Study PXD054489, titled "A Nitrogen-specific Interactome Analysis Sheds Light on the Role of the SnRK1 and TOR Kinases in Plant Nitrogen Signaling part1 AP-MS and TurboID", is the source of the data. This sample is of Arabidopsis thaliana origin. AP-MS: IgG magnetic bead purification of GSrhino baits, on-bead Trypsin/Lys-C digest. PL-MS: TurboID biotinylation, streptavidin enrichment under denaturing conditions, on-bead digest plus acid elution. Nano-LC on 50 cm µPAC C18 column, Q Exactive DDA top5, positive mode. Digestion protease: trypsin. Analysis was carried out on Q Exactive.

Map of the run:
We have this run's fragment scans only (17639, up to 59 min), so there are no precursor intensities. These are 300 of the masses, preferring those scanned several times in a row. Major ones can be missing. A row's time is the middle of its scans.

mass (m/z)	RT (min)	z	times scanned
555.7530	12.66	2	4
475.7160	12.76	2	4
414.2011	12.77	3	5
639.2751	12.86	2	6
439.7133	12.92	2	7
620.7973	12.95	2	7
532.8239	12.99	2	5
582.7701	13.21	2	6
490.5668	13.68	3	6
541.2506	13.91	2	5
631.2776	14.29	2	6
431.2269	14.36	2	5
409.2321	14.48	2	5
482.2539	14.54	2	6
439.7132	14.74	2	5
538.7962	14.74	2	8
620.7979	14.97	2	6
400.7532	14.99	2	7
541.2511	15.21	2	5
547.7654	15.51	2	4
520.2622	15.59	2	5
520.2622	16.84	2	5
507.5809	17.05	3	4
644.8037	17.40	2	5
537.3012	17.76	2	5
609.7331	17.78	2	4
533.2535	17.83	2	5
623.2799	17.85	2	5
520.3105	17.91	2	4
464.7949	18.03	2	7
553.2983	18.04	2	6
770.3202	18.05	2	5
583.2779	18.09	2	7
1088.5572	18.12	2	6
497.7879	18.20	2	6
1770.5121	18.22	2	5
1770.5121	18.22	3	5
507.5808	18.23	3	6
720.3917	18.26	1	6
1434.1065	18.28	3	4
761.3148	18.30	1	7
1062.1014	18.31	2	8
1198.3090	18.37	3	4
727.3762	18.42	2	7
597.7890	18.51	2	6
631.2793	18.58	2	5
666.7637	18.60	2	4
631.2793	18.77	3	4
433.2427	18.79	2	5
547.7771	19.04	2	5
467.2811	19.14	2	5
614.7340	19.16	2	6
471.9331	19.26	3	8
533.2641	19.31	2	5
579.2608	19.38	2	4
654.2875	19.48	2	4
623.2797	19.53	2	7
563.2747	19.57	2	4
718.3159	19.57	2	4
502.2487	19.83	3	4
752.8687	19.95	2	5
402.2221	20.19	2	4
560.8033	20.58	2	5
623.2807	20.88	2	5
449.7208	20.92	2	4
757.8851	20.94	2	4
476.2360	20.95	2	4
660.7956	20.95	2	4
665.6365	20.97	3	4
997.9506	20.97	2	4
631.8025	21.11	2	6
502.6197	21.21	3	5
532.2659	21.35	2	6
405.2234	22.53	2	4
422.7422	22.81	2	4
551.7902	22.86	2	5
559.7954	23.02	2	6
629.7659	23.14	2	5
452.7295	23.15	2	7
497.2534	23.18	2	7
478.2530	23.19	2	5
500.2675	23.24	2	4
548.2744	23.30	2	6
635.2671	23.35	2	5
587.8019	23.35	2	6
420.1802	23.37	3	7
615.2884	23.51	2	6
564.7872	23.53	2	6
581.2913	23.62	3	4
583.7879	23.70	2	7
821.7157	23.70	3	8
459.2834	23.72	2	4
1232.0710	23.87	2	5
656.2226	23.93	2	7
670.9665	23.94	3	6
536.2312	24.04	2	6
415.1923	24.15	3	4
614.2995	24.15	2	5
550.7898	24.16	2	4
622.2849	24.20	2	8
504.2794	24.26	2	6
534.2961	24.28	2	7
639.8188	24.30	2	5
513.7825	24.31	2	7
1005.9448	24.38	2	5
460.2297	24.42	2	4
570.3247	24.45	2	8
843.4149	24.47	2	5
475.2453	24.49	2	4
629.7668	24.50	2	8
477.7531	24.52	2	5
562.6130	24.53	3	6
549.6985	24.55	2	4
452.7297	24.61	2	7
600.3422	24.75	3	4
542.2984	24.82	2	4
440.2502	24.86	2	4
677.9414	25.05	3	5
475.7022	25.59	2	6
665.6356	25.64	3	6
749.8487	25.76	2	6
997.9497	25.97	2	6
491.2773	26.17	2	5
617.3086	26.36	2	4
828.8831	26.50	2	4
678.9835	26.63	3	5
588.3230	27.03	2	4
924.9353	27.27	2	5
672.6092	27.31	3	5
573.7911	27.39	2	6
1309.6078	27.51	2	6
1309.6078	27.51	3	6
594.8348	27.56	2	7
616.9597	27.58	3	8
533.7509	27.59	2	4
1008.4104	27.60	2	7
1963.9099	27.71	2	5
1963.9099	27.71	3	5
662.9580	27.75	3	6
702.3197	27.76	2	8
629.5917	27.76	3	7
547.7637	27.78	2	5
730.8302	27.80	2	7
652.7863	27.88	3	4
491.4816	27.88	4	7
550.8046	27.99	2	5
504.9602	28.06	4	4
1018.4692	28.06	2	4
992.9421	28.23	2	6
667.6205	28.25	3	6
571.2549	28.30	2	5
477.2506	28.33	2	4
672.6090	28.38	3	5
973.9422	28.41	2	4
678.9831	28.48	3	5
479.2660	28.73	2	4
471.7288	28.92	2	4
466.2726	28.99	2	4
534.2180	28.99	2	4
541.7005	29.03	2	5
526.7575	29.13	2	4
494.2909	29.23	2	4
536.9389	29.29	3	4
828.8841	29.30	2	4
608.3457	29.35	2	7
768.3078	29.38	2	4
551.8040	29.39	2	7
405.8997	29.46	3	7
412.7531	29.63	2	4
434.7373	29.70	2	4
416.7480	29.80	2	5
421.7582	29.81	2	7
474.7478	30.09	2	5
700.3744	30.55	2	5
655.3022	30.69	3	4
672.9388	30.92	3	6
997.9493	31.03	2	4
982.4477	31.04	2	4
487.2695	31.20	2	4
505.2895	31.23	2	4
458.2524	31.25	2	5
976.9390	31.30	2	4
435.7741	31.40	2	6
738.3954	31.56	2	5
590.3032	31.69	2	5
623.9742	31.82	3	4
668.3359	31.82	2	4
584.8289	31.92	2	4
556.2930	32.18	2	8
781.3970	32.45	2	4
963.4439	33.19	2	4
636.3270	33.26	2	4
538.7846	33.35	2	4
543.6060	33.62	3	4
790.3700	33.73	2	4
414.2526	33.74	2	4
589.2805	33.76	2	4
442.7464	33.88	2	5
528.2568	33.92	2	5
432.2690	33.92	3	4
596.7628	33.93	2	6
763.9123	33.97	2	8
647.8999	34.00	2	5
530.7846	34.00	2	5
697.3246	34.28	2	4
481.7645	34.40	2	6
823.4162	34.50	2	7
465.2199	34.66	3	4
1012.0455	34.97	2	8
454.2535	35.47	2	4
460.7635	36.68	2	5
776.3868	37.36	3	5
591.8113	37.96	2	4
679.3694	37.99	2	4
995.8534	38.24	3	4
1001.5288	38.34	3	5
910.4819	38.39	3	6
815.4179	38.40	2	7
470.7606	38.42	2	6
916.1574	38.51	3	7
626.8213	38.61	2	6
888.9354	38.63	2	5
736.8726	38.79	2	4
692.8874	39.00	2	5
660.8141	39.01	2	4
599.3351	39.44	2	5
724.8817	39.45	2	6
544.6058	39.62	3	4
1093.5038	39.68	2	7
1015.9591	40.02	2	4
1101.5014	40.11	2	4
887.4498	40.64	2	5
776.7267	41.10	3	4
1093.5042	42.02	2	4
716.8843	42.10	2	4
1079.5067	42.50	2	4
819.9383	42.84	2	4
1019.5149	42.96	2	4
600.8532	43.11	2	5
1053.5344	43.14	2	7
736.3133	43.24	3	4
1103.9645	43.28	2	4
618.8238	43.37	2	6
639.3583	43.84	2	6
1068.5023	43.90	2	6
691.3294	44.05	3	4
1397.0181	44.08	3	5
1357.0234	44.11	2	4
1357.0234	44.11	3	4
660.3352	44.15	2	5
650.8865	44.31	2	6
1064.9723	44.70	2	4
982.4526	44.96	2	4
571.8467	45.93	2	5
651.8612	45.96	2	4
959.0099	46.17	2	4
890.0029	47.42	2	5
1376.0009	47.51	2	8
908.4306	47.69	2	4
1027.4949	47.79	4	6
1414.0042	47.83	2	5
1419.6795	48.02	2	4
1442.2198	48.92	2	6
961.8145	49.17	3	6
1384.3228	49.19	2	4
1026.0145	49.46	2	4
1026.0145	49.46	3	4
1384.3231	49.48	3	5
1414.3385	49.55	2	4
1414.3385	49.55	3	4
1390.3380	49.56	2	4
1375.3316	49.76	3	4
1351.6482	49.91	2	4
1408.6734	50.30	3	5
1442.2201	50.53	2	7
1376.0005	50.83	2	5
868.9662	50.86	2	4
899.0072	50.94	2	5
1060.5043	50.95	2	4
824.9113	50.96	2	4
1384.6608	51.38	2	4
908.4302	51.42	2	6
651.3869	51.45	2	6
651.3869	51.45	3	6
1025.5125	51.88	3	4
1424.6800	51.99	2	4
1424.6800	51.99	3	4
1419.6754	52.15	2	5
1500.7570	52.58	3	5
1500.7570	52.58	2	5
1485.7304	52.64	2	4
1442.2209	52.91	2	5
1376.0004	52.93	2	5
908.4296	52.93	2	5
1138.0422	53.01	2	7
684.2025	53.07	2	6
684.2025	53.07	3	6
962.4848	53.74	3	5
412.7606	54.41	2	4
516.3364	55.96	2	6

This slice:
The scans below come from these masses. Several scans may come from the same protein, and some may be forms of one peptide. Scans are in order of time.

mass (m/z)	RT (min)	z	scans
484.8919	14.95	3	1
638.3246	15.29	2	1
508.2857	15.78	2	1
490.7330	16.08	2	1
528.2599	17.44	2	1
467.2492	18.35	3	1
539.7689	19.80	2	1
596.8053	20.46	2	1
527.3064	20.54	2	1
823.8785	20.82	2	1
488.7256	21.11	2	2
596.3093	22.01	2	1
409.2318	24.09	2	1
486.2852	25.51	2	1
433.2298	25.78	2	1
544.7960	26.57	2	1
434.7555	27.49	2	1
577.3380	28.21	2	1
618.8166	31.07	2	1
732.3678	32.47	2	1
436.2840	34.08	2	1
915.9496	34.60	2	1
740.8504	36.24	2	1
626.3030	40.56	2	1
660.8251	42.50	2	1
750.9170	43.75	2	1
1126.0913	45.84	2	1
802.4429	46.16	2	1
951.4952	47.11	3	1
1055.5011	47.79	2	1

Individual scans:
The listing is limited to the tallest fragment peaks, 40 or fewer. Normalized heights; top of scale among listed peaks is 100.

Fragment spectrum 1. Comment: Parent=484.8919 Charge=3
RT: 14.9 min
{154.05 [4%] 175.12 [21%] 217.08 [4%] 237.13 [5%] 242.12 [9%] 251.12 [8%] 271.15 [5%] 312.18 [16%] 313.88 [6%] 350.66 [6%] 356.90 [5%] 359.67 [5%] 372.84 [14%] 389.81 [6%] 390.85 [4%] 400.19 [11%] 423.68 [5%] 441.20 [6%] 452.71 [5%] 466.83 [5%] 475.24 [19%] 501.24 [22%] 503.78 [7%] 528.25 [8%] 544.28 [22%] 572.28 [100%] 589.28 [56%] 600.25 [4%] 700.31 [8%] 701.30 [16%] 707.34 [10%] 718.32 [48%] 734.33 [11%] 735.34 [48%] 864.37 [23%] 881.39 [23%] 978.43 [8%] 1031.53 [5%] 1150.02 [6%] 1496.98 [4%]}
Proposed sequence: RNETAYENYHR, probability 99%
Protein: Pyruvate decarboxylase 1 (PDC1, O82647)
Matched peaks: 175.12: y1+, 242.12: b4-H2O++, 251.12: b4++, 271.15: b2+, 312.18: y2+, 350.66: y5-H2O++, 359.67: y5++, 400.19: b3+, 423.68: b7-H2O++, 441.20: y6++, 475.24: y3+, 501.24: b4+, 544.28: a5+, 572.28: b5+, 589.28: y4+, 700.31: y5-H2O+, 701.30: y5-NH3+, 707.34: a6+, 718.32: y5+, 735.34: b6+, 864.37: b7+, 881.39: y6+, 978.43: b8+

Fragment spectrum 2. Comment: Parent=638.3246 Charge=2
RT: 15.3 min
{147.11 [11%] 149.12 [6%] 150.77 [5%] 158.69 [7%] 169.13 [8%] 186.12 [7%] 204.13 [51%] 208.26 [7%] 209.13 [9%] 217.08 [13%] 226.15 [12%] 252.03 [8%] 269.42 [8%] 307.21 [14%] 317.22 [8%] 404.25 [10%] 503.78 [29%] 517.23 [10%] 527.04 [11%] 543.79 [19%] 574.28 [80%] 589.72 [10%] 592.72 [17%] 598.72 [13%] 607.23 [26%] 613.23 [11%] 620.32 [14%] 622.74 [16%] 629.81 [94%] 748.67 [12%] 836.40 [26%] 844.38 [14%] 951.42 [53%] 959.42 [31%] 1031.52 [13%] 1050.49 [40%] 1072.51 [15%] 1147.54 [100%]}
Proposed sequence: KPVDSESESIGK, probability 99%
Protein: HECT-type E3 ubiquitin transferase (AT9943_LOCUS4024, A0A7G2E3B8)
Matched peaks: 147.11: y1+, 186.12: y2-H2O+, 204.13: y2+, 209.13: b2-NH3+, 217.08: int(SE), 226.15: b2+, 307.21: b3-H2O+, 317.22: y3+, 404.25: y4+, 517.23: y10-NH3++, 574.28: y11++, 620.32: y6+, 629.81: precursor-NH3++, 836.40: y8+, 951.42: y9+, 959.42: b9+, 1050.49: y10+, 1072.51: b10+, 1147.54: y11+

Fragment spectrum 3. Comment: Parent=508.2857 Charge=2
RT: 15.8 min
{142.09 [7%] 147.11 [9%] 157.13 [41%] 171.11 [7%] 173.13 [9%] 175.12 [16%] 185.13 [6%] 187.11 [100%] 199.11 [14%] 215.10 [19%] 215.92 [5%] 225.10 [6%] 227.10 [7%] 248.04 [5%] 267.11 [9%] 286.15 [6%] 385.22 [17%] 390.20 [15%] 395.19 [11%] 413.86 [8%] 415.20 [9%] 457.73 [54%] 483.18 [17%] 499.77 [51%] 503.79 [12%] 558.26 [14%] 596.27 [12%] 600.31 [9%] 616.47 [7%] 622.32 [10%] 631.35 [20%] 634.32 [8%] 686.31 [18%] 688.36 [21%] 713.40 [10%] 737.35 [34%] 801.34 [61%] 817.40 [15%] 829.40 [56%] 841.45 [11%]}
Proposed sequence: RLDSQIQR, probability 85%
Protein: C2 domain-containing protein At1g53590 (NTMC2T6.1, Q93XX4)
Matched peaks: 175.12: y1+, 286.15: y2-NH3+, 385.22: b3+, 499.77: precursor-NH3++, 600.31: b5+, 631.35: y5+, 713.40: b6+, 841.45: b7+

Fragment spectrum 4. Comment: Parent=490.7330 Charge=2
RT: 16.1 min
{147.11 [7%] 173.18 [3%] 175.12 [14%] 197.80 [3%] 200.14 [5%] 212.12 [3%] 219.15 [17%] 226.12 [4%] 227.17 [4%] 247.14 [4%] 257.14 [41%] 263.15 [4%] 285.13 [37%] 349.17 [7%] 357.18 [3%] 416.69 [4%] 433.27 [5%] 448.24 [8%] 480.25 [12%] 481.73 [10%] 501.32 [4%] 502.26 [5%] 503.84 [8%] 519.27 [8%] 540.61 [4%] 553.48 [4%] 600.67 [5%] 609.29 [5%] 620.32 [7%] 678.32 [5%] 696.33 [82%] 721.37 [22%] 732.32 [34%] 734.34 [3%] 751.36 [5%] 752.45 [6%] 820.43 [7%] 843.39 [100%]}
Proposed sequence: HFSEYAAR, probability 99%
Protein: non-specific serine/threonine protein kinase (Q8RY37)
Matched peaks: 175.12: y1+, 257.14: a2+, 285.13: b2+, 480.25: y4+, 481.73: precursor-H2O++, 609.29: y5+, 678.32: y6-H2O+, 696.33: y6+, 843.39: y7+

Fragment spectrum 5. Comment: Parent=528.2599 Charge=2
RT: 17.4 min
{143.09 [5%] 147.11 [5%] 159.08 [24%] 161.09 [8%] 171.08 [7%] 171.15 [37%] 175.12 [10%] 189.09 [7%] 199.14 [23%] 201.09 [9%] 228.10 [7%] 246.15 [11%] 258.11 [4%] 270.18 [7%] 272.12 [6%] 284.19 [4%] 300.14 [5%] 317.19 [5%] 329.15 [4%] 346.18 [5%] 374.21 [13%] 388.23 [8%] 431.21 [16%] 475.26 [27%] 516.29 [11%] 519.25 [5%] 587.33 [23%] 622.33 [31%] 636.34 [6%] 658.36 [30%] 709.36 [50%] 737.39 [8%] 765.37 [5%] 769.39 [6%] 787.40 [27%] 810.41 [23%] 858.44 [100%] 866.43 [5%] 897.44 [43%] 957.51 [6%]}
Proposed sequence: SASTSFTGAAR, probability 99%
Protein: Plant UBX domain-containing protein 5 (PUX5, Q7Y175)
Matched peaks: 159.08: b2+, 175.12: y1+, 228.10: b3-H2O+, 317.19: y3+, 329.15: b4-H2O+, 346.18: y7-H2O++, 374.21: y4+, 475.26: y5+, 519.25: precursor-H2O++, 622.33: y6+, 709.36: y7+, 810.41: y8+, 897.44: y9+

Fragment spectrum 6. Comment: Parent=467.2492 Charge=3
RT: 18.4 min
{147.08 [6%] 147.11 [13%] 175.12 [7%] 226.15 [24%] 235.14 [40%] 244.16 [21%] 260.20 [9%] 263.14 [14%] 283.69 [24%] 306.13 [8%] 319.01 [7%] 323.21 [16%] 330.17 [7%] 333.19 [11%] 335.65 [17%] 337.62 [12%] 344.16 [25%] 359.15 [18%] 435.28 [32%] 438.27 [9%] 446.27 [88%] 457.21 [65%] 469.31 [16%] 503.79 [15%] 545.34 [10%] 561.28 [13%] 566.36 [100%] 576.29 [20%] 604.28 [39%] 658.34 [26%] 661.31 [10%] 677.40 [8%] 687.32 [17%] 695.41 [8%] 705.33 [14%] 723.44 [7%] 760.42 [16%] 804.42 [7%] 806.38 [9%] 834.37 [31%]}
Proposed sequence: RGENFTEPPKPK, probability 99%
Protein: Plant UBX domain-containing protein 5 (PUX5, Q7Y175)
Matched peaks: 147.11: y1+, 226.15: y2-H2O+, 244.16: y2+, 283.69: y5++, 323.21: int(PPK), 344.16: b6-H2O++, 457.21: b4+, 469.31: y4+, 566.36: y5+, 576.29: a5+, 604.28: b5+, 677.40: y6-H2O+, 687.32: b6-H2O+, 695.41: y6+, 705.33: b6+, 834.37: b7+

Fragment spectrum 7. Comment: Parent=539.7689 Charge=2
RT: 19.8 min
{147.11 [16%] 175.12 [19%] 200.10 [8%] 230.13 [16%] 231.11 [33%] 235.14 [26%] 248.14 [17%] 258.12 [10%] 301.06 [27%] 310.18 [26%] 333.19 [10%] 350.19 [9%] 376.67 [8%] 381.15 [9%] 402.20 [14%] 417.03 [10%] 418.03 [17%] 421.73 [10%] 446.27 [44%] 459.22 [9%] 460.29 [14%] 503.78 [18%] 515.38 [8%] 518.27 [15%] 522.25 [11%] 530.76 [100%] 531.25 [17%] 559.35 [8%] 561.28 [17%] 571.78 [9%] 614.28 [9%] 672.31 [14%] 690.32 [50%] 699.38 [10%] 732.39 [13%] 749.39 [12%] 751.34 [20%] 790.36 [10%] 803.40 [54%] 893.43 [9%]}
Proposed sequence: QFIENHYK, probability 99%
Protein: non-specific serine/threonine protein kinase (MYH9.10, F4KFD4)
Matched peaks: 147.11: y1+, 248.14: a2+, 258.12: b2-H2O+, 310.18: y2+, 376.67: b6-NH3++, 381.15: int(ENH), 402.20: y6++, 530.76: precursor-H2O++, 531.25: precursor-NH3++, 561.28: y4+, 614.28: b5-H2O+, 672.31: y5-H2O+, 690.32: y5+, 751.34: b6-H2O+, 803.40: y6+

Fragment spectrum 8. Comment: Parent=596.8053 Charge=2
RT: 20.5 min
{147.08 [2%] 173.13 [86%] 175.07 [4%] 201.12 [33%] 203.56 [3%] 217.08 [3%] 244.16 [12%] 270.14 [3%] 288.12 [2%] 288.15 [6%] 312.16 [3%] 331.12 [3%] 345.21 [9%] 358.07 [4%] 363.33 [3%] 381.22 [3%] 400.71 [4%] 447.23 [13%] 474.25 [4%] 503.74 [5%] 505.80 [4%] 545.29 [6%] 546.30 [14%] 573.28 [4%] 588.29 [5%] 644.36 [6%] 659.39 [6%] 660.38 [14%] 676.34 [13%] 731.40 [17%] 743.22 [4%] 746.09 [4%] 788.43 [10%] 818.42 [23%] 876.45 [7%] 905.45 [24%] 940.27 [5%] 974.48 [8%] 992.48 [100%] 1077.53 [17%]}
Proposed sequence: SLSSSSVAETPK, probability 99%
Protein: Conserved oligomeric Golgi complex subunit 1 (COG1, Q9FFF3)
Matched peaks: 147.08: int(SS-CO), 173.13: a2+, 175.07: int(SS), 201.12: b2+, 244.16: y2+, 270.14: b3-H2O+, 288.15: b3+, 345.21: y3+, 400.71: y8-H2O++, 474.25: y4+, 545.29: y5+, 588.29: precursor-NH3++, 644.36: y6+, 731.40: y7+, 818.42: y8+, 905.45: y9+, 974.48: y10-H2O+, 992.48: y10+

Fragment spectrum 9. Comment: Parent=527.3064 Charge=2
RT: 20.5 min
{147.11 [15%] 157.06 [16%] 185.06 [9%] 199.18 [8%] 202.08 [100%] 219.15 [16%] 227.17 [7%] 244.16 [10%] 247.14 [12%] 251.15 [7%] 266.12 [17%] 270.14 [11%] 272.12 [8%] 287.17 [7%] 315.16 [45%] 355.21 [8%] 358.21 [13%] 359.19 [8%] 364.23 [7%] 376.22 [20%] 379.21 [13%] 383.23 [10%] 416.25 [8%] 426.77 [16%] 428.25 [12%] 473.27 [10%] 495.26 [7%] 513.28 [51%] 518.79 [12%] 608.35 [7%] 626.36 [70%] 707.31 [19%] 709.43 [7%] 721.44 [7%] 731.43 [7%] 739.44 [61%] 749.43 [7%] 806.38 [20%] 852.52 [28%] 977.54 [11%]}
Proposed sequence: SNLLIHQTK, probability 99%
Protein: Uncharacterized protein At2g22400 (At2g22400, Q9SJZ4)
Matched peaks: 147.11: y1+, 185.06: b2-NH3+, 199.18: int(LL-CO), 202.08: b2+, 227.17: int(LL), 251.15: int(IH), 266.12: int(HQ), 287.17: a3+, 315.16: b3+, 358.21: y3-H2O+, 359.19: y3-NH3+, 364.23: int(LIH), 376.22: y3+, 379.21: int(IHQ), 426.77: y7++, 428.25: b4+, 495.26: y4-H2O+, 513.28: y4+, 518.79: precursor-NH3++, 608.35: y5-H2O+, 626.36: y5+, 721.44: y6-H2O+, 739.44: y6+, 852.52: y7+

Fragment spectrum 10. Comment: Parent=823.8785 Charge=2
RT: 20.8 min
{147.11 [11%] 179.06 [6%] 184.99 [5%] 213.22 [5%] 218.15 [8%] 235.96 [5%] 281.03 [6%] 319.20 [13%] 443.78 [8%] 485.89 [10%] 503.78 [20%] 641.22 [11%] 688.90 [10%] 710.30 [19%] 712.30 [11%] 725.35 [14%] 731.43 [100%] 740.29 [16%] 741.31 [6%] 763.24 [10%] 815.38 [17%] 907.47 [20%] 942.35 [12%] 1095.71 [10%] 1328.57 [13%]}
Proposed sequence: TGDDDHVDSTTLATAK, probability 90%
Protein: C2 domain-containing protein At1g53590 (NTMC2T6.1, Q93XX4)
Matched peaks: 147.11: y1+, 218.15: y2+, 319.20: y3+, 503.78: y10++, 641.22: b6+, 740.29: b7+, 815.38: precursor-NH3++, 907.47: y9+, 942.35: b9+, 1328.57: b13+

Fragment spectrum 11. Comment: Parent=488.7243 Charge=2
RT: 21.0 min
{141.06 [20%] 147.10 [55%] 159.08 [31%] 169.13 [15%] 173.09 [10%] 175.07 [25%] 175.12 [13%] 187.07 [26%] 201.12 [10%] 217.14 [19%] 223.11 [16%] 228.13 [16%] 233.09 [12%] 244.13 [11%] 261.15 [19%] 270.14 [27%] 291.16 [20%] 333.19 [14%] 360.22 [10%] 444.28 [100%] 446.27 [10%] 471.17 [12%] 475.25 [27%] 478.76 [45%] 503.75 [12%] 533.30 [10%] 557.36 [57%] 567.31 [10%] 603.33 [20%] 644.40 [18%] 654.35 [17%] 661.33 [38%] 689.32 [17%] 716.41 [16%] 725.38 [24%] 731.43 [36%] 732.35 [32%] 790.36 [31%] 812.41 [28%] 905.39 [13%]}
Proposed sequence: ADEWDVNK, probability 99%
Protein: hypothetical protein (At3g58600, A0A384KZ18)
Matched peaks: 187.07: b2+, 244.13: y2-NH3+, 261.15: y2+, 360.22: y3+, 475.25: y4+, 661.33: y5+, 790.36: y6+, 905.39: y7+

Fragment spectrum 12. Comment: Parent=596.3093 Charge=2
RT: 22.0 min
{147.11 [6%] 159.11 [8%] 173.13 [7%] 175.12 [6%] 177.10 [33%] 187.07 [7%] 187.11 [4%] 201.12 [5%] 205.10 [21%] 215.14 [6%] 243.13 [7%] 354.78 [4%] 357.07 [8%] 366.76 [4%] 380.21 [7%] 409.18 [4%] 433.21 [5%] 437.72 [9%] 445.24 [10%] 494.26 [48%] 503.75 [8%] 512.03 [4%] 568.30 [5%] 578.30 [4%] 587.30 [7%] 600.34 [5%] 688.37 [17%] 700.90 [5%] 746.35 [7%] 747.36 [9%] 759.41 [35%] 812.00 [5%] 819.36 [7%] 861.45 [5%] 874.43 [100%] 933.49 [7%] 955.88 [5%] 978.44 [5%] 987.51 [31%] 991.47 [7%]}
Proposed sequence: GFIDASRPGGSK, probability 99%
Protein: Plant UBX domain-containing protein 5 (PUX5, Q7Y175)
Matched peaks: 147.11: y1+, 177.10: a2+, 187.07: int(DA), 205.10: b2+, 380.21: y8++, 433.21: b4+, 437.72: y9++, 445.24: y5+, 494.26: y10++, 587.30: precursor-H2O++, 688.37: y7+, 759.41: y8+, 874.43: y9+, 987.51: y10+

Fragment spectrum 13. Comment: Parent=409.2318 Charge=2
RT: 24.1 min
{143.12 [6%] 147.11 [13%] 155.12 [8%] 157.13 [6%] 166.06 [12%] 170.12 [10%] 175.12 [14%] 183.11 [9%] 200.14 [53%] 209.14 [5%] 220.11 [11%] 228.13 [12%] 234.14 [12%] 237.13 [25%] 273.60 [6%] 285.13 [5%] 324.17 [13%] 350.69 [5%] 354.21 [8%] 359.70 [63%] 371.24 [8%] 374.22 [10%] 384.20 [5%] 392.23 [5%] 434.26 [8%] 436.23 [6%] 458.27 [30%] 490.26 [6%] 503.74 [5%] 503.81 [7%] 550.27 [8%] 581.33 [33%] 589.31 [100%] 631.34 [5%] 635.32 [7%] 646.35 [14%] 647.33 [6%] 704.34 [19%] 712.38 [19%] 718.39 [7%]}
Proposed sequence: VHFSLSK, probability 98%
Protein: ATP synthase subunit epsilon, mitochondrial (At1g51650, Q96253)
Matched peaks: 147.11: y1+, 209.14: a2+, 234.14: y2+, 237.13: b2+, 350.69: y6-H2O++, 359.70: y6++, 384.20: b3+, 434.26: y4+, 581.33: y5+, 718.39: y6+

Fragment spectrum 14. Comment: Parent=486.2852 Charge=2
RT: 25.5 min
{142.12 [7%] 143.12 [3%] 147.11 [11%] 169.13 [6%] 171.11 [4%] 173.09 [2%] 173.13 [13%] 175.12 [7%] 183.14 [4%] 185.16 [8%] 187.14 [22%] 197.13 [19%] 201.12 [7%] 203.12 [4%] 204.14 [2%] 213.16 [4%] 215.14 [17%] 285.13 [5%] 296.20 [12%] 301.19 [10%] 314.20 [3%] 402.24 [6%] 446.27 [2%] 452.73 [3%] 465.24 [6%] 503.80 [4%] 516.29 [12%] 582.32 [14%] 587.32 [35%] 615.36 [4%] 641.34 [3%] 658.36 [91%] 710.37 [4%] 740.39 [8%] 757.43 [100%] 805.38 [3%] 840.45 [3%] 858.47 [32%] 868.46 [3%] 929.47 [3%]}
Proposed sequence: ITVAANNIR, probability 99%
Protein: HECT-type E3 ubiquitin transferase (AT9943_LOCUS4024, A0A7G2E3B8)
Matched peaks: 171.11: int(VA), 173.13: int(TV-CO), 175.12: y1+, 187.14: a2+, 197.13: b2-H2O+, 201.12: int(TV), 215.14: b2+, 296.20: b3-H2O+, 314.20: b3+, 402.24: y3+, 516.29: y4+, 587.32: y5+, 658.36: y6+, 740.39: y7-NH3+, 757.43: y7+, 858.47: y8+

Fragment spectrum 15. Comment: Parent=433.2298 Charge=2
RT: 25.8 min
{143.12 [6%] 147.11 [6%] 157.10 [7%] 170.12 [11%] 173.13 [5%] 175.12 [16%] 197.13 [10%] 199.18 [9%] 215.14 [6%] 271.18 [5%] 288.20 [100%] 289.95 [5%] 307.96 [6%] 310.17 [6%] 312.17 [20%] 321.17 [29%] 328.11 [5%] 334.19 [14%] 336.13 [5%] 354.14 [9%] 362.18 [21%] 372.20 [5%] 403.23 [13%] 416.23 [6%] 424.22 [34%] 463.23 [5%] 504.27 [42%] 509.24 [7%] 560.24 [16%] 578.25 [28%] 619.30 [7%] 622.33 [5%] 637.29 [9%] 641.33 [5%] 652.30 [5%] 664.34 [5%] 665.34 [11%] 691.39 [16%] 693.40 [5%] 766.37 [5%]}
Proposed sequence: [Gln->pyro-Glu]-QLHTDLR, probability 99%
Protein: Conserved oligomeric Golgi complex subunit 1 (COG1, Q9FFF3)
Matched peaks: 175.12: y1+, 197.13: a2+, 271.18: y2-NH3+, 288.20: y2+, 312.17: y5-H2O++, 321.17: y5++, 334.19: a3+, 336.13: int(HTD-H2O), 354.14: int(HTD), 362.18: b3+, 403.23: y3+, 424.22: precursor-H2O++, 463.23: b4+, 504.27: y4+, 560.24: b5-H2O+, 578.25: b5+, 641.33: y5+

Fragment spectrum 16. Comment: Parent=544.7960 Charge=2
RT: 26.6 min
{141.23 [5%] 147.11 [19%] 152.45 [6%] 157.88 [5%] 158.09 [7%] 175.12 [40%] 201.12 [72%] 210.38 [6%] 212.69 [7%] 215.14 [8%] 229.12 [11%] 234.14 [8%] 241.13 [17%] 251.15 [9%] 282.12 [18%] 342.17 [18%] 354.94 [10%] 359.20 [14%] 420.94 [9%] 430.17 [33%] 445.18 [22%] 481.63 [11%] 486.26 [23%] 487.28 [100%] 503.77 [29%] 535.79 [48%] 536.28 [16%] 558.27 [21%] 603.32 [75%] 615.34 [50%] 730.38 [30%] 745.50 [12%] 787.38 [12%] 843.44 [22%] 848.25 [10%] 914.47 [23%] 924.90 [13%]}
Proposed sequence: DITRPFPSR, probability 95%
Protein: Probable phosphoinositide phosphatase SAC9 (SAC9, Q7XZU0)
Matched peaks: 158.09: y1-NH3+, 175.12: y1+, 201.12: a2+, 215.14: int(IT), 229.12: b2+, 342.17: y3-NH3+, 359.20: y3+, 486.26: b4+, 487.28: y8++, 535.79: precursor-H2O++, 536.28: precursor-NH3++, 603.32: y5+, 730.38: b6+, 843.44: y7-NH3+, 914.47: b8+
Probably co-isolated: SGHYIVEVKPQGVSK, 3+, precursor 543.30. Ions: 147.11: y1+, 234.14: y2+, 282.12: b3+, 445.18: b4+, 558.27: b5+, 615.34: y6+

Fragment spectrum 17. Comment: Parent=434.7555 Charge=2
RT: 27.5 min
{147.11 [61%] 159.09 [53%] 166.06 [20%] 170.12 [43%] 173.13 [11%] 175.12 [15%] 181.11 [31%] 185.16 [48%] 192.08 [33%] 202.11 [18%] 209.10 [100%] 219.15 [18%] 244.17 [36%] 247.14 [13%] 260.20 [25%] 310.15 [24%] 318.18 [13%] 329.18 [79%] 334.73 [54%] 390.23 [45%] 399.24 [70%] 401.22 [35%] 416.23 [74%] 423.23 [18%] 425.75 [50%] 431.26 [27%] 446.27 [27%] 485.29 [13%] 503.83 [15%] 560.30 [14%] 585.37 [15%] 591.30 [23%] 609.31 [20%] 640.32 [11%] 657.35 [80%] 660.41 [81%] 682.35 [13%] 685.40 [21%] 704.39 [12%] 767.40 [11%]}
Proposed sequence: AHTLWIK, probability 99%
Protein: Conserved oligomeric Golgi complex subunit 1 (COG1, Q9FFF3)
Matched peaks: 147.11: y1+, 159.09: imm. W, 181.11: a2+, 209.10: b2+, 260.20: y2+, 310.15: b3+, 390.23: y6-H2O++, 399.24: y6++, 401.22: int(TLW), 423.23: b4+, 425.75: precursor-H2O++, 446.27: y3+, 591.30: b5-H2O+, 609.31: b5+, 660.41: y5+, 704.39: b6-H2O+

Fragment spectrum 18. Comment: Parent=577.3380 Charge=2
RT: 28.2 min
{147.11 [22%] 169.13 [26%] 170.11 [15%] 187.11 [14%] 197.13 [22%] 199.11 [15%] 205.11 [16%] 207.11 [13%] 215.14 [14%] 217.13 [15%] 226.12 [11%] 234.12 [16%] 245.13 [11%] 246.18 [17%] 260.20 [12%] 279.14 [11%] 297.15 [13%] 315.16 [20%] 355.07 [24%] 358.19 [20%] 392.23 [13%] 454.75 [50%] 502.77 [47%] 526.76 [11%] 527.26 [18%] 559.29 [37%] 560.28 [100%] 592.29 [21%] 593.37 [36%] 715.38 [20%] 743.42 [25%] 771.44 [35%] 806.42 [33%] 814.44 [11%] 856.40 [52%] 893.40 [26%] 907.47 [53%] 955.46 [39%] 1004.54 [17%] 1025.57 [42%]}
Proposed sequence: KGEFVPLHVK, probability 98%
Protein: Histone deacetylase HDT1 (HDT1, Q9FVE6)
Matched peaks: 147.11: y1+, 246.18: y2+, 297.15: b3-H2O+, 315.16: b3+, 454.75: b8++, 593.37: y5+, 771.44: b7+, 1025.57: y9+

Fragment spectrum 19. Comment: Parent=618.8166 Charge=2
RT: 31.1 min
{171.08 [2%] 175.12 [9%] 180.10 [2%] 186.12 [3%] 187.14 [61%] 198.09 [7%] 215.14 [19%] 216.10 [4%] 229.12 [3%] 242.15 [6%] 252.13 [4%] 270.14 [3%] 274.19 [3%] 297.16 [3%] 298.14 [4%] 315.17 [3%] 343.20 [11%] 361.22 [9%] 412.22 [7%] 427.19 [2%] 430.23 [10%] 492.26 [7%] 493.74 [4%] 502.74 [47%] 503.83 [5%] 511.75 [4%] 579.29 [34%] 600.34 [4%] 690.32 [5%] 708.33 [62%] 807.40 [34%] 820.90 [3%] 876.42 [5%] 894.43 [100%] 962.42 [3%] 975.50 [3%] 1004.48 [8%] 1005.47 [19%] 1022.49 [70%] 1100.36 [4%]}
Proposed sequence: TLQSVESMSVR, probability 99%
Protein: Probable phosphoinositide phosphatase SAC9 (SAC9, Q7XZU0)
Matched peaks: 175.12: y1+, 187.14: a2+, 198.09: int(QS-H2O), 215.14: b2+, 216.10: int(QS), 229.12: int(VE), 242.15: int(LQ), 274.19: y2+, 297.16: int(QSV-H2O), 315.17: int(QSV), 343.20: b3+, 361.22: y3+, 412.22: b4-H2O+, 430.23: b4+, 492.26: y4+, 502.74: y9-H2O++, 511.75: y9++, 579.29: y5+, 690.32: y6-H2O+, 708.33: y6+, 807.40: y7+, 876.42: b8+, 894.43: y8+, 1004.48: y9-H2O+, 1005.47: y9-NH3+, 1022.49: y9+

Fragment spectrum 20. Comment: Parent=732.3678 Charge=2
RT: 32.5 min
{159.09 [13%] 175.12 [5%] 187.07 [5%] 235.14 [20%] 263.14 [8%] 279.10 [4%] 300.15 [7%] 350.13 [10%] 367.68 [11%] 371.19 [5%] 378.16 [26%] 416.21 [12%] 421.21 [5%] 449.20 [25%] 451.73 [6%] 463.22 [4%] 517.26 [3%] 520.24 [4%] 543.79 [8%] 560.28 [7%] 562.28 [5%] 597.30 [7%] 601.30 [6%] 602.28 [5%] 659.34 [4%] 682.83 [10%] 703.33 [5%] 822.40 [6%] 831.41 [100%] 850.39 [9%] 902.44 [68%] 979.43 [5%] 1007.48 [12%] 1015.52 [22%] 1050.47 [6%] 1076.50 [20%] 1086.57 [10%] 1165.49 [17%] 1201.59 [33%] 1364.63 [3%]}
Proposed sequence: VYDAIAPHFSSTR, probability 99%
Protein: tRNA (carboxymethyluridine(34)-5-O)-methyltransferase (TRM9, Q94A09)
Matched peaks: 175.12: y1+, 187.07: int(DA), 235.14: a2+, 263.14: b2+, 279.10: int(YD), 300.15: int(DAI), 350.13: int(YDA), 367.68: y6++, 371.19: int(DAIA), 378.16: b3+, 416.21: y7++, 421.21: a4+, 449.20: b4+, 451.73: y8++, 463.22: int(YDAI), 543.79: y10++, 562.28: b5+, 597.30: y5+, 601.30: y11++, 682.83: y12++, 831.41: y7+, 902.44: y8+, 1015.52: y9+, 1086.57: y10+, 1201.59: y11+

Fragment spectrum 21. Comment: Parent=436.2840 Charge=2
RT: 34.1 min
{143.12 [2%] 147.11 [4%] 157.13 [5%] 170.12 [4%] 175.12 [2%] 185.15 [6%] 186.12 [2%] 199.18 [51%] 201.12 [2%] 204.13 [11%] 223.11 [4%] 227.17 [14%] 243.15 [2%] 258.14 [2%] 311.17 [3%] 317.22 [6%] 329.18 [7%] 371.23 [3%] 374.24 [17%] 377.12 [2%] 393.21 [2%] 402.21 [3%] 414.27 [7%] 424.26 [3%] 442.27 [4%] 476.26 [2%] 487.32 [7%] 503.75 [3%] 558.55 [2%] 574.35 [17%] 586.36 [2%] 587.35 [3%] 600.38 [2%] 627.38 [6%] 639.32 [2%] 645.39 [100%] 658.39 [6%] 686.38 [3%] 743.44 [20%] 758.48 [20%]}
Proposed sequence: IIASIGLGK, probability 99%
Protein: a variant or close relative of Probable phosphoinositide phosphatase SAC9 (SAC9, Q7XZU0)
Matched peaks: 147.11: y1+, 186.12: y2-H2O+, 199.18: a2+, 201.12: int(SI), 204.13: y2+, 227.17: b2+, 258.14: int(SIG), 317.22: y3+, 329.18: int(ASIG), 371.23: y8-NH3++, 374.24: y4+, 487.32: y5+, 574.35: y6+, 627.38: y7-H2O+, 645.39: y7+, 758.48: y8+

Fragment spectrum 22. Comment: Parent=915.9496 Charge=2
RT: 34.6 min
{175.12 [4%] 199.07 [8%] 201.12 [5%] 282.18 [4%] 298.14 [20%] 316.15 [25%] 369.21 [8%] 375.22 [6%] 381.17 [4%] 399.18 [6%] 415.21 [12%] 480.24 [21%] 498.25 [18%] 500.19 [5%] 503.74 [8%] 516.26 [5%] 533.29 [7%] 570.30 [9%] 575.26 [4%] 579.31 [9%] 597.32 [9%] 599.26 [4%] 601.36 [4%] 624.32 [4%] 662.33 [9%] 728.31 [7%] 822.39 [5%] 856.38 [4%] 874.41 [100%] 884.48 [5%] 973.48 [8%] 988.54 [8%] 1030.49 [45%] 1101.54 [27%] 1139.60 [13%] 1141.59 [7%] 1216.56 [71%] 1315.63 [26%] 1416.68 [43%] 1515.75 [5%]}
Proposed sequence: ESVVTVDAGVPDESAVEK, probability 99%
Protein: Uncharacterized protein At2g22400 (At2g22400, Q9SJZ4)
Matched peaks: 199.07: b2-H2O+, 201.12: int(VT), 298.14: b3-H2O+, 316.15: b3+, 375.22: y3+, 415.21: b4+, 498.25: b5-H2O+, 500.19: int(PDESA), 516.26: b5+, 533.29: y5+, 597.32: b6-H2O+, 599.26: int(PDESAV), 662.33: y6+, 874.41: y8+, 973.48: y9+, 1030.49: y10+, 1101.54: y11+, 1216.56: y12+, 1315.63: y13+, 1416.68: y14+, 1515.75: y15+

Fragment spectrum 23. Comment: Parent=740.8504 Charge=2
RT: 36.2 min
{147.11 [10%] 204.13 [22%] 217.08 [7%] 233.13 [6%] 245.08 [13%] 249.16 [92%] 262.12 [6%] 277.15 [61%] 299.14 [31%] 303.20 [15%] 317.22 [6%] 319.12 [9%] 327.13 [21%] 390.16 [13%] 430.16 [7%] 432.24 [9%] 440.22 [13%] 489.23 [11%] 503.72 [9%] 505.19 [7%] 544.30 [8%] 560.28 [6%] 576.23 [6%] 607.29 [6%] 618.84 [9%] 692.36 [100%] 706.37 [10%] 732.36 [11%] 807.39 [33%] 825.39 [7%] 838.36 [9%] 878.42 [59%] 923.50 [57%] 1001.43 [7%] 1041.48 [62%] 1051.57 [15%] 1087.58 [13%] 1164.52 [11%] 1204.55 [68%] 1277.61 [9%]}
Proposed sequence: LYYYADPYEVGK, probability 99%
Protein: Probable phosphoinositide phosphatase SAC9 (SAC9, Q7XZU0)
Matched peaks: 147.11: y1+, 204.13: y2+, 249.16: a2+, 277.15: b2+, 299.14: int(YY-CO), 303.20: y3+, 327.13: int(YY), 390.16: int(PYE), 432.24: y4+, 440.22: b3+, 489.23: int(PYEV), 505.19: int(DPYE), 692.36: y6+, 807.39: y7+, 878.42: y8+, 1041.48: y9+, 1204.55: y10+

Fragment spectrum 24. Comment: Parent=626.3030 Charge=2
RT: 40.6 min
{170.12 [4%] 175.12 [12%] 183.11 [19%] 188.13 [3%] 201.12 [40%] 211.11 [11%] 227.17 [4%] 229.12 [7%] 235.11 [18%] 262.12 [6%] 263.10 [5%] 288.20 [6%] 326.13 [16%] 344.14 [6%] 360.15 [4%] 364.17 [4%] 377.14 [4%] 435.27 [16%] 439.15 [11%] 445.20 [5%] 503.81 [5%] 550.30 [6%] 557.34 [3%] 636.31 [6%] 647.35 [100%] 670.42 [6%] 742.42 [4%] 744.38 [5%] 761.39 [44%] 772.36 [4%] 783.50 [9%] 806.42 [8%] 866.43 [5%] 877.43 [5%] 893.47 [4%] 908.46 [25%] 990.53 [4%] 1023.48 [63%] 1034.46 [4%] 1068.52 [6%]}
Proposed sequence: EVDFNPDFIR, probability 50%; alternatively EVDFNPDFLR, probability 50%
Protein: Multifunctional methyltransferase subunit TRM112 homolog A (TRM112A, Q8LFJ5) (or a close relative)
Matched peaks under the best match: 175.12: y1+, 201.12: a2+, 211.11: b2-H2O+, 229.12: b2+, 235.11: int(DF-CO), 262.12: int(FN), 263.10: int(DF), 288.20: y2+, 326.13: b3-H2O+, 344.14: b3+, 360.15: int(PDF), 377.14: int(DFN), 435.27: y3+, 550.30: y4+, 647.35: y5+, 761.39: y6+, 908.46: y7+, 1023.48: y8+

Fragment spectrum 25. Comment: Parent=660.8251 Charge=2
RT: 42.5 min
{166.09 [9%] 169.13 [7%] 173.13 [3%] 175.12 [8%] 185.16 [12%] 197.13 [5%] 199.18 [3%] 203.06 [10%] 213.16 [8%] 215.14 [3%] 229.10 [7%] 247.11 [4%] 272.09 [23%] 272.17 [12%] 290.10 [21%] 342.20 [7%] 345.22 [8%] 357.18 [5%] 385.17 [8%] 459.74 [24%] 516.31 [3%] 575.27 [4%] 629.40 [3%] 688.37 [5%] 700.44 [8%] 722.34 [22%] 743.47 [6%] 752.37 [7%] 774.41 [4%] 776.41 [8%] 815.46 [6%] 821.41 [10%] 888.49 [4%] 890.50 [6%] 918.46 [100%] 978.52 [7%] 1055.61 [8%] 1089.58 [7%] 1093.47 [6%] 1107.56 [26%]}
Proposed sequence: SDSLPVFDDLGR, probability 99%
Protein: Auxilin-related protein 2 (At4g12770, Q0WQ57)
Matched peaks: 169.13: int(PV-CO), 175.12: y1+, 197.13: int(PV), 203.06: b2+, 272.09: b3-H2O+, 290.10: b3+, 345.22: y3+, 385.17: b4-H2O+, 459.74: y8++, 575.27: y5+, 722.34: y6+, 821.41: y7+, 918.46: y8+
Probably co-isolated: LVEYDALLLDR, 2+, precursor 660.36. Ions: 213.16: b2+, 342.20: b3+, 516.31: y4+, 700.44: y6+, 815.46: y7+, 978.52: y8+, 1107.56: y9+

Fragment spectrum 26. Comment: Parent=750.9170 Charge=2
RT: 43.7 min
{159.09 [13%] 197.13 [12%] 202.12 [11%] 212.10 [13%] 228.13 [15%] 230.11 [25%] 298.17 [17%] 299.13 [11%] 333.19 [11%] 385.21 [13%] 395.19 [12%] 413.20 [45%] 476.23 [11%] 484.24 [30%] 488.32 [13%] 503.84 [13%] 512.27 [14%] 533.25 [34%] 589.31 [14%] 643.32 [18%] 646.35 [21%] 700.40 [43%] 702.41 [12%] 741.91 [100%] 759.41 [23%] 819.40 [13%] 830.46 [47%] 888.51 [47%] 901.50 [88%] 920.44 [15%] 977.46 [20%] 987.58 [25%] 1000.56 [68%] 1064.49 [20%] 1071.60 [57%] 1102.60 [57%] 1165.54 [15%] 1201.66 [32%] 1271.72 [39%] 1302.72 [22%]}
Proposed sequence: QTSLAVAALLGAEEK, probability 99%
Protein: Conserved oligomeric Golgi complex subunit 1 (COG1, Q9FFF3)
Matched peaks: 202.12: a2+, 212.10: b2-H2O+, 230.11: b2+, 299.13: b3-H2O+, 413.20: b4-NH3+, 476.23: y4+, 484.24: b5-NH3+, 533.25: y5+, 646.35: y6+, 741.91: precursor-H2O++, 759.41: y7+, 830.46: y8+, 901.50: y9+, 1000.56: y10+, 1071.60: y11+, 1271.72: y13+
Probably co-isolated: VPTVDVSVVDLTVR, 2+, precursor 749.93. Ions: 197.13: b2+, 298.17: b3+, 488.32: y4+, 512.27: b5+, 702.41: y6+, 888.51: y8+, 987.58: y9+, 1102.60: y10+, 1302.72: y12+

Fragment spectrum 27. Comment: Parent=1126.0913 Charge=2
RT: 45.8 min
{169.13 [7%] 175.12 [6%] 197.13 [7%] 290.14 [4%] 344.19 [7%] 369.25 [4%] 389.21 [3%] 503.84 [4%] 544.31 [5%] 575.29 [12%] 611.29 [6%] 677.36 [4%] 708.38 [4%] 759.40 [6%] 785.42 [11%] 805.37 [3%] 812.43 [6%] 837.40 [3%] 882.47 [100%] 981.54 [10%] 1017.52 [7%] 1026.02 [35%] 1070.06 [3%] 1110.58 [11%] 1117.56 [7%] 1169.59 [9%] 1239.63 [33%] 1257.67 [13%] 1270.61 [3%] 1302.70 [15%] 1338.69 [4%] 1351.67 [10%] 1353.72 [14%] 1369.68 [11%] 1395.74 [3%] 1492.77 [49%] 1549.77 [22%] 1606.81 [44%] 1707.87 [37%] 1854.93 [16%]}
Proposed sequence: LSPVFTGGPGVEEVPPIWVDR, probability 99%
Protein: Protein TOC75-3, chloroplastic (TOC75-3, Q9STE8)
Matched peaks: 169.13: int(PV-CO), 175.12: y1+, 197.13: int(PV), 290.14: y2+, 344.19: int(PVF), 389.21: y3+, 544.31: b5+, 575.29: y4+, 611.29: int(PGVEEV), 759.40: b8+, 785.42: y6+, 882.47: y7+, 981.54: y8+, 1017.52: y19-NH3++, 1026.02: y19++, 1110.58: y9+, 1117.56: precursor-NH3++, 1239.63: y10+, 1270.61: b13+, 1338.69: y11+, 1351.67: b14-H2O+, 1369.68: b14+, 1492.77: y13+, 1549.77: y14+, 1606.81: y15+, 1707.87: y16+, 1854.93: y17+

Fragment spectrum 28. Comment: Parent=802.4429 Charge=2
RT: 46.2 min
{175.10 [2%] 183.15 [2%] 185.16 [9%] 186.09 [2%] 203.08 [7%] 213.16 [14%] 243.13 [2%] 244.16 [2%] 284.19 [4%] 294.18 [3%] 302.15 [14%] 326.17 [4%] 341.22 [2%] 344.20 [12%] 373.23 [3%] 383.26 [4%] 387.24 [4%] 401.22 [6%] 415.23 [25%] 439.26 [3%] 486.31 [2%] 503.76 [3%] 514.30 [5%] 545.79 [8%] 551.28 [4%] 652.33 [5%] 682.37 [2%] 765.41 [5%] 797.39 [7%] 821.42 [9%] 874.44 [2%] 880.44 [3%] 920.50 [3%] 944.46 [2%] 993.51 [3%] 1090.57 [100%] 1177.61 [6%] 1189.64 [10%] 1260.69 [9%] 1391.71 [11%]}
Proposed sequence: IVMAVPLDITAADFK, probability 99%
Protein: HECT-type E3 ubiquitin transferase (AT9943_LOCUS4024, A0A7G2E3B8)
Matched peaks: 185.16: a2+, 203.08: int(MA), 213.16: b2+, 294.18: y2+, 302.15: int(VMA), 326.17: int(PLD), 344.20: b3+, 387.24: a4+, 401.22: int(VMAV), 415.23: b4+, 439.26: int(PLDI), 486.31: a5+, 514.30: b5+, 545.79: y10++, 551.28: y5+, 652.33: y6+, 765.41: y7+, 880.44: y8+, 993.51: y9+, 1090.57: y10+, 1189.64: y11+, 1260.69: y12+, 1391.71: y13+

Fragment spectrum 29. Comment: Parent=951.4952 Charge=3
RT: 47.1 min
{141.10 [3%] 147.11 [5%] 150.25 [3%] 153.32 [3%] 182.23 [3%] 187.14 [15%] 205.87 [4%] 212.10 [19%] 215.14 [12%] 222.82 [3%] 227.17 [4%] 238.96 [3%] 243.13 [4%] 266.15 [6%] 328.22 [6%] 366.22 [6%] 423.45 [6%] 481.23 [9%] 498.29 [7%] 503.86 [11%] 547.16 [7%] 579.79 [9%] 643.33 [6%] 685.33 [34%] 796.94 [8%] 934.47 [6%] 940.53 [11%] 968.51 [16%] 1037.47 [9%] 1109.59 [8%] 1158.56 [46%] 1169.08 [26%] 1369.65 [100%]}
Proposed sequence: TILSTPPASQLFGGIPNPEEEVELWK, probability 60%
Protein: Conserved oligomeric Golgi complex subunit 1 (COG1, Q9FFF3), if the peptide is right
Matched peaks: 147.11: y1+, 187.14: a2+, 212.10: int(PN), 215.14: b2+, 227.17: int(IL), 243.13: int(EL), 266.15: int(PPA), 328.22: b3+, 498.29: b5-H2O+, 579.79: y9++, 685.33: y11++, 1158.56: y9+, 1169.08: y21++, 1369.65: y11+

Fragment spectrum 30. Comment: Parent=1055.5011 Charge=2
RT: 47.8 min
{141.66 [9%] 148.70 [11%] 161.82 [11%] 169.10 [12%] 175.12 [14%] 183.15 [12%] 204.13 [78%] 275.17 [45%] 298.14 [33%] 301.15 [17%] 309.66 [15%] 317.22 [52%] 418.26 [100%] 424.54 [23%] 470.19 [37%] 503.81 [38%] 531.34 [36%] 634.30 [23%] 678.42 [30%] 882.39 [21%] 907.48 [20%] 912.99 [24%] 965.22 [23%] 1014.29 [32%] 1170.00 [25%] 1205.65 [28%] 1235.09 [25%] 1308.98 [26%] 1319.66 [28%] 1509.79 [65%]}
Proposed sequence: no reliable match

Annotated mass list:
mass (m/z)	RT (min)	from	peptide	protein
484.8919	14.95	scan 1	RNETAYENYHR	PDC1
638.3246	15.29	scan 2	KPVDSESESIGK	HECT-type E3 ubiquitin transferase (A0A7G2E3B8)
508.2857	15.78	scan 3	RLDSQIQR	NTMC2T6.1
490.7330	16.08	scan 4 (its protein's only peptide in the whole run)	HFSEYAAR	non-specific serine/threonine protein kinase (Q8RY37) (rests on one peptide)
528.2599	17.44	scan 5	SASTSFTGAAR	PUX5
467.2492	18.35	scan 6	RGENFTEPPKPK	PUX5
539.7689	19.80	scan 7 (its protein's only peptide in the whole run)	QFIENHYK	MYH9.10 (rests on one peptide)
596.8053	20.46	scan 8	SLSSSSVAETPK	COG1
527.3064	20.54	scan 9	SNLLIHQTK	Uncharacterized protein At2g22400 (Q9SJZ4)
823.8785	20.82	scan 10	TGDDDHVDSTTLATAK	NTMC2T6.1
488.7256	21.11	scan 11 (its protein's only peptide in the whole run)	ADEWDVNK	hypothetical protein (A0A384KZ18) (rests on one peptide)
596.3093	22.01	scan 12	GFIDASRPGGSK	PUX5
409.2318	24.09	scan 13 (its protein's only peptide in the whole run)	VHFSLSK	At1g51650 (rests on one peptide)
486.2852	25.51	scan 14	ITVAANNIR	HECT-type E3 ubiquitin transferase (A0A7G2E3B8)
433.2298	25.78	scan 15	[Gln->pyro-Glu]-QLHTDLR	COG1
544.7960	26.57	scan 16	DITRPFPSR	SAC9
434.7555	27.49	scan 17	AHTLWIK	COG1
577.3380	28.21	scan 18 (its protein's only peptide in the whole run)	KGEFVPLHVK	HDT1 (rests on one peptide)
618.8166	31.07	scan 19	TLQSVESMSVR	SAC9
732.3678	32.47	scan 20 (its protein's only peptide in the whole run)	VYDAIAPHFSSTR	TRM9 (rests on one peptide)
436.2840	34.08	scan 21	IIASIGLGK	a variant or close relative of SAC9
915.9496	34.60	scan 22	ESVVTVDAGVPDESAVEK	Uncharacterized protein At2g22400 (Q9SJZ4)
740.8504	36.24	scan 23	LYYYADPYEVGK	SAC9
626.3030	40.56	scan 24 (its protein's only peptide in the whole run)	EVDFNPDFIR (I or L uncertain)	TRM112A (or a close relative) (rests on one peptide)
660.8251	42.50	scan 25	SDSLPVFDDLGR	At4g12770
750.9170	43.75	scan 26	QTSLAVAALLGAEEK	COG1
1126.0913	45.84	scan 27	LSPVFTGGPGVEEVPPIWVDR	TOC75-3
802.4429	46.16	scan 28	IVMAVPLDITAADFK	HECT-type E3 ubiquitin transferase (A0A7G2E3B8)
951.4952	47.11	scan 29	TILSTPPASQLFGGIPNPEEEVELWK (uncertain)	COG1, if the peptide is right
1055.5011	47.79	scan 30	not assigned	-

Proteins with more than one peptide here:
- Scans 2, 14 and 28: 3 peptides of HECT-type E3 ubiquitin transferase (AT9943_LOCUS4024, A0A7G2E3B8). These scans cover residues 19-33, 198-209 and 211-219 of its 3939 residues.
- Scans 3 and 10: 2 peptides of C2 domain-containing protein At1g53590 (NTMC2T6.1, Q93XX4). These scans cover residues 480-487 and 674-689 of its 751 residues.
- Scans 5, 6 and 12: 3 peptides of Plant UBX domain-containing protein 5 (PUX5, Q7Y175). These scans cover residues 200-210, 290-301 and 375-386 of its 421 residues.
- Scans 8, 15, 17 and 26: 4 peptides of Conserved oligomeric Golgi complex subunit 1 (COG1, Q9FFF3). These scans cover residues 99-110, 670-676, 678-692 and 711-717 of its 1068 residues. Scan 29 may belong here too.
- Scans 9 and 22: 2 peptides of Uncharacterized protein At2g22400 (At2g22400, Q9SJZ4). These scans cover residues 231-239 and 537-554 of its 837 residues.
- Scans 16, 19, 21 and 23: 4 peptides of Probable phosphoinositide phosphatase SAC9 (SAC9, Q7XZU0) or of its close relatives.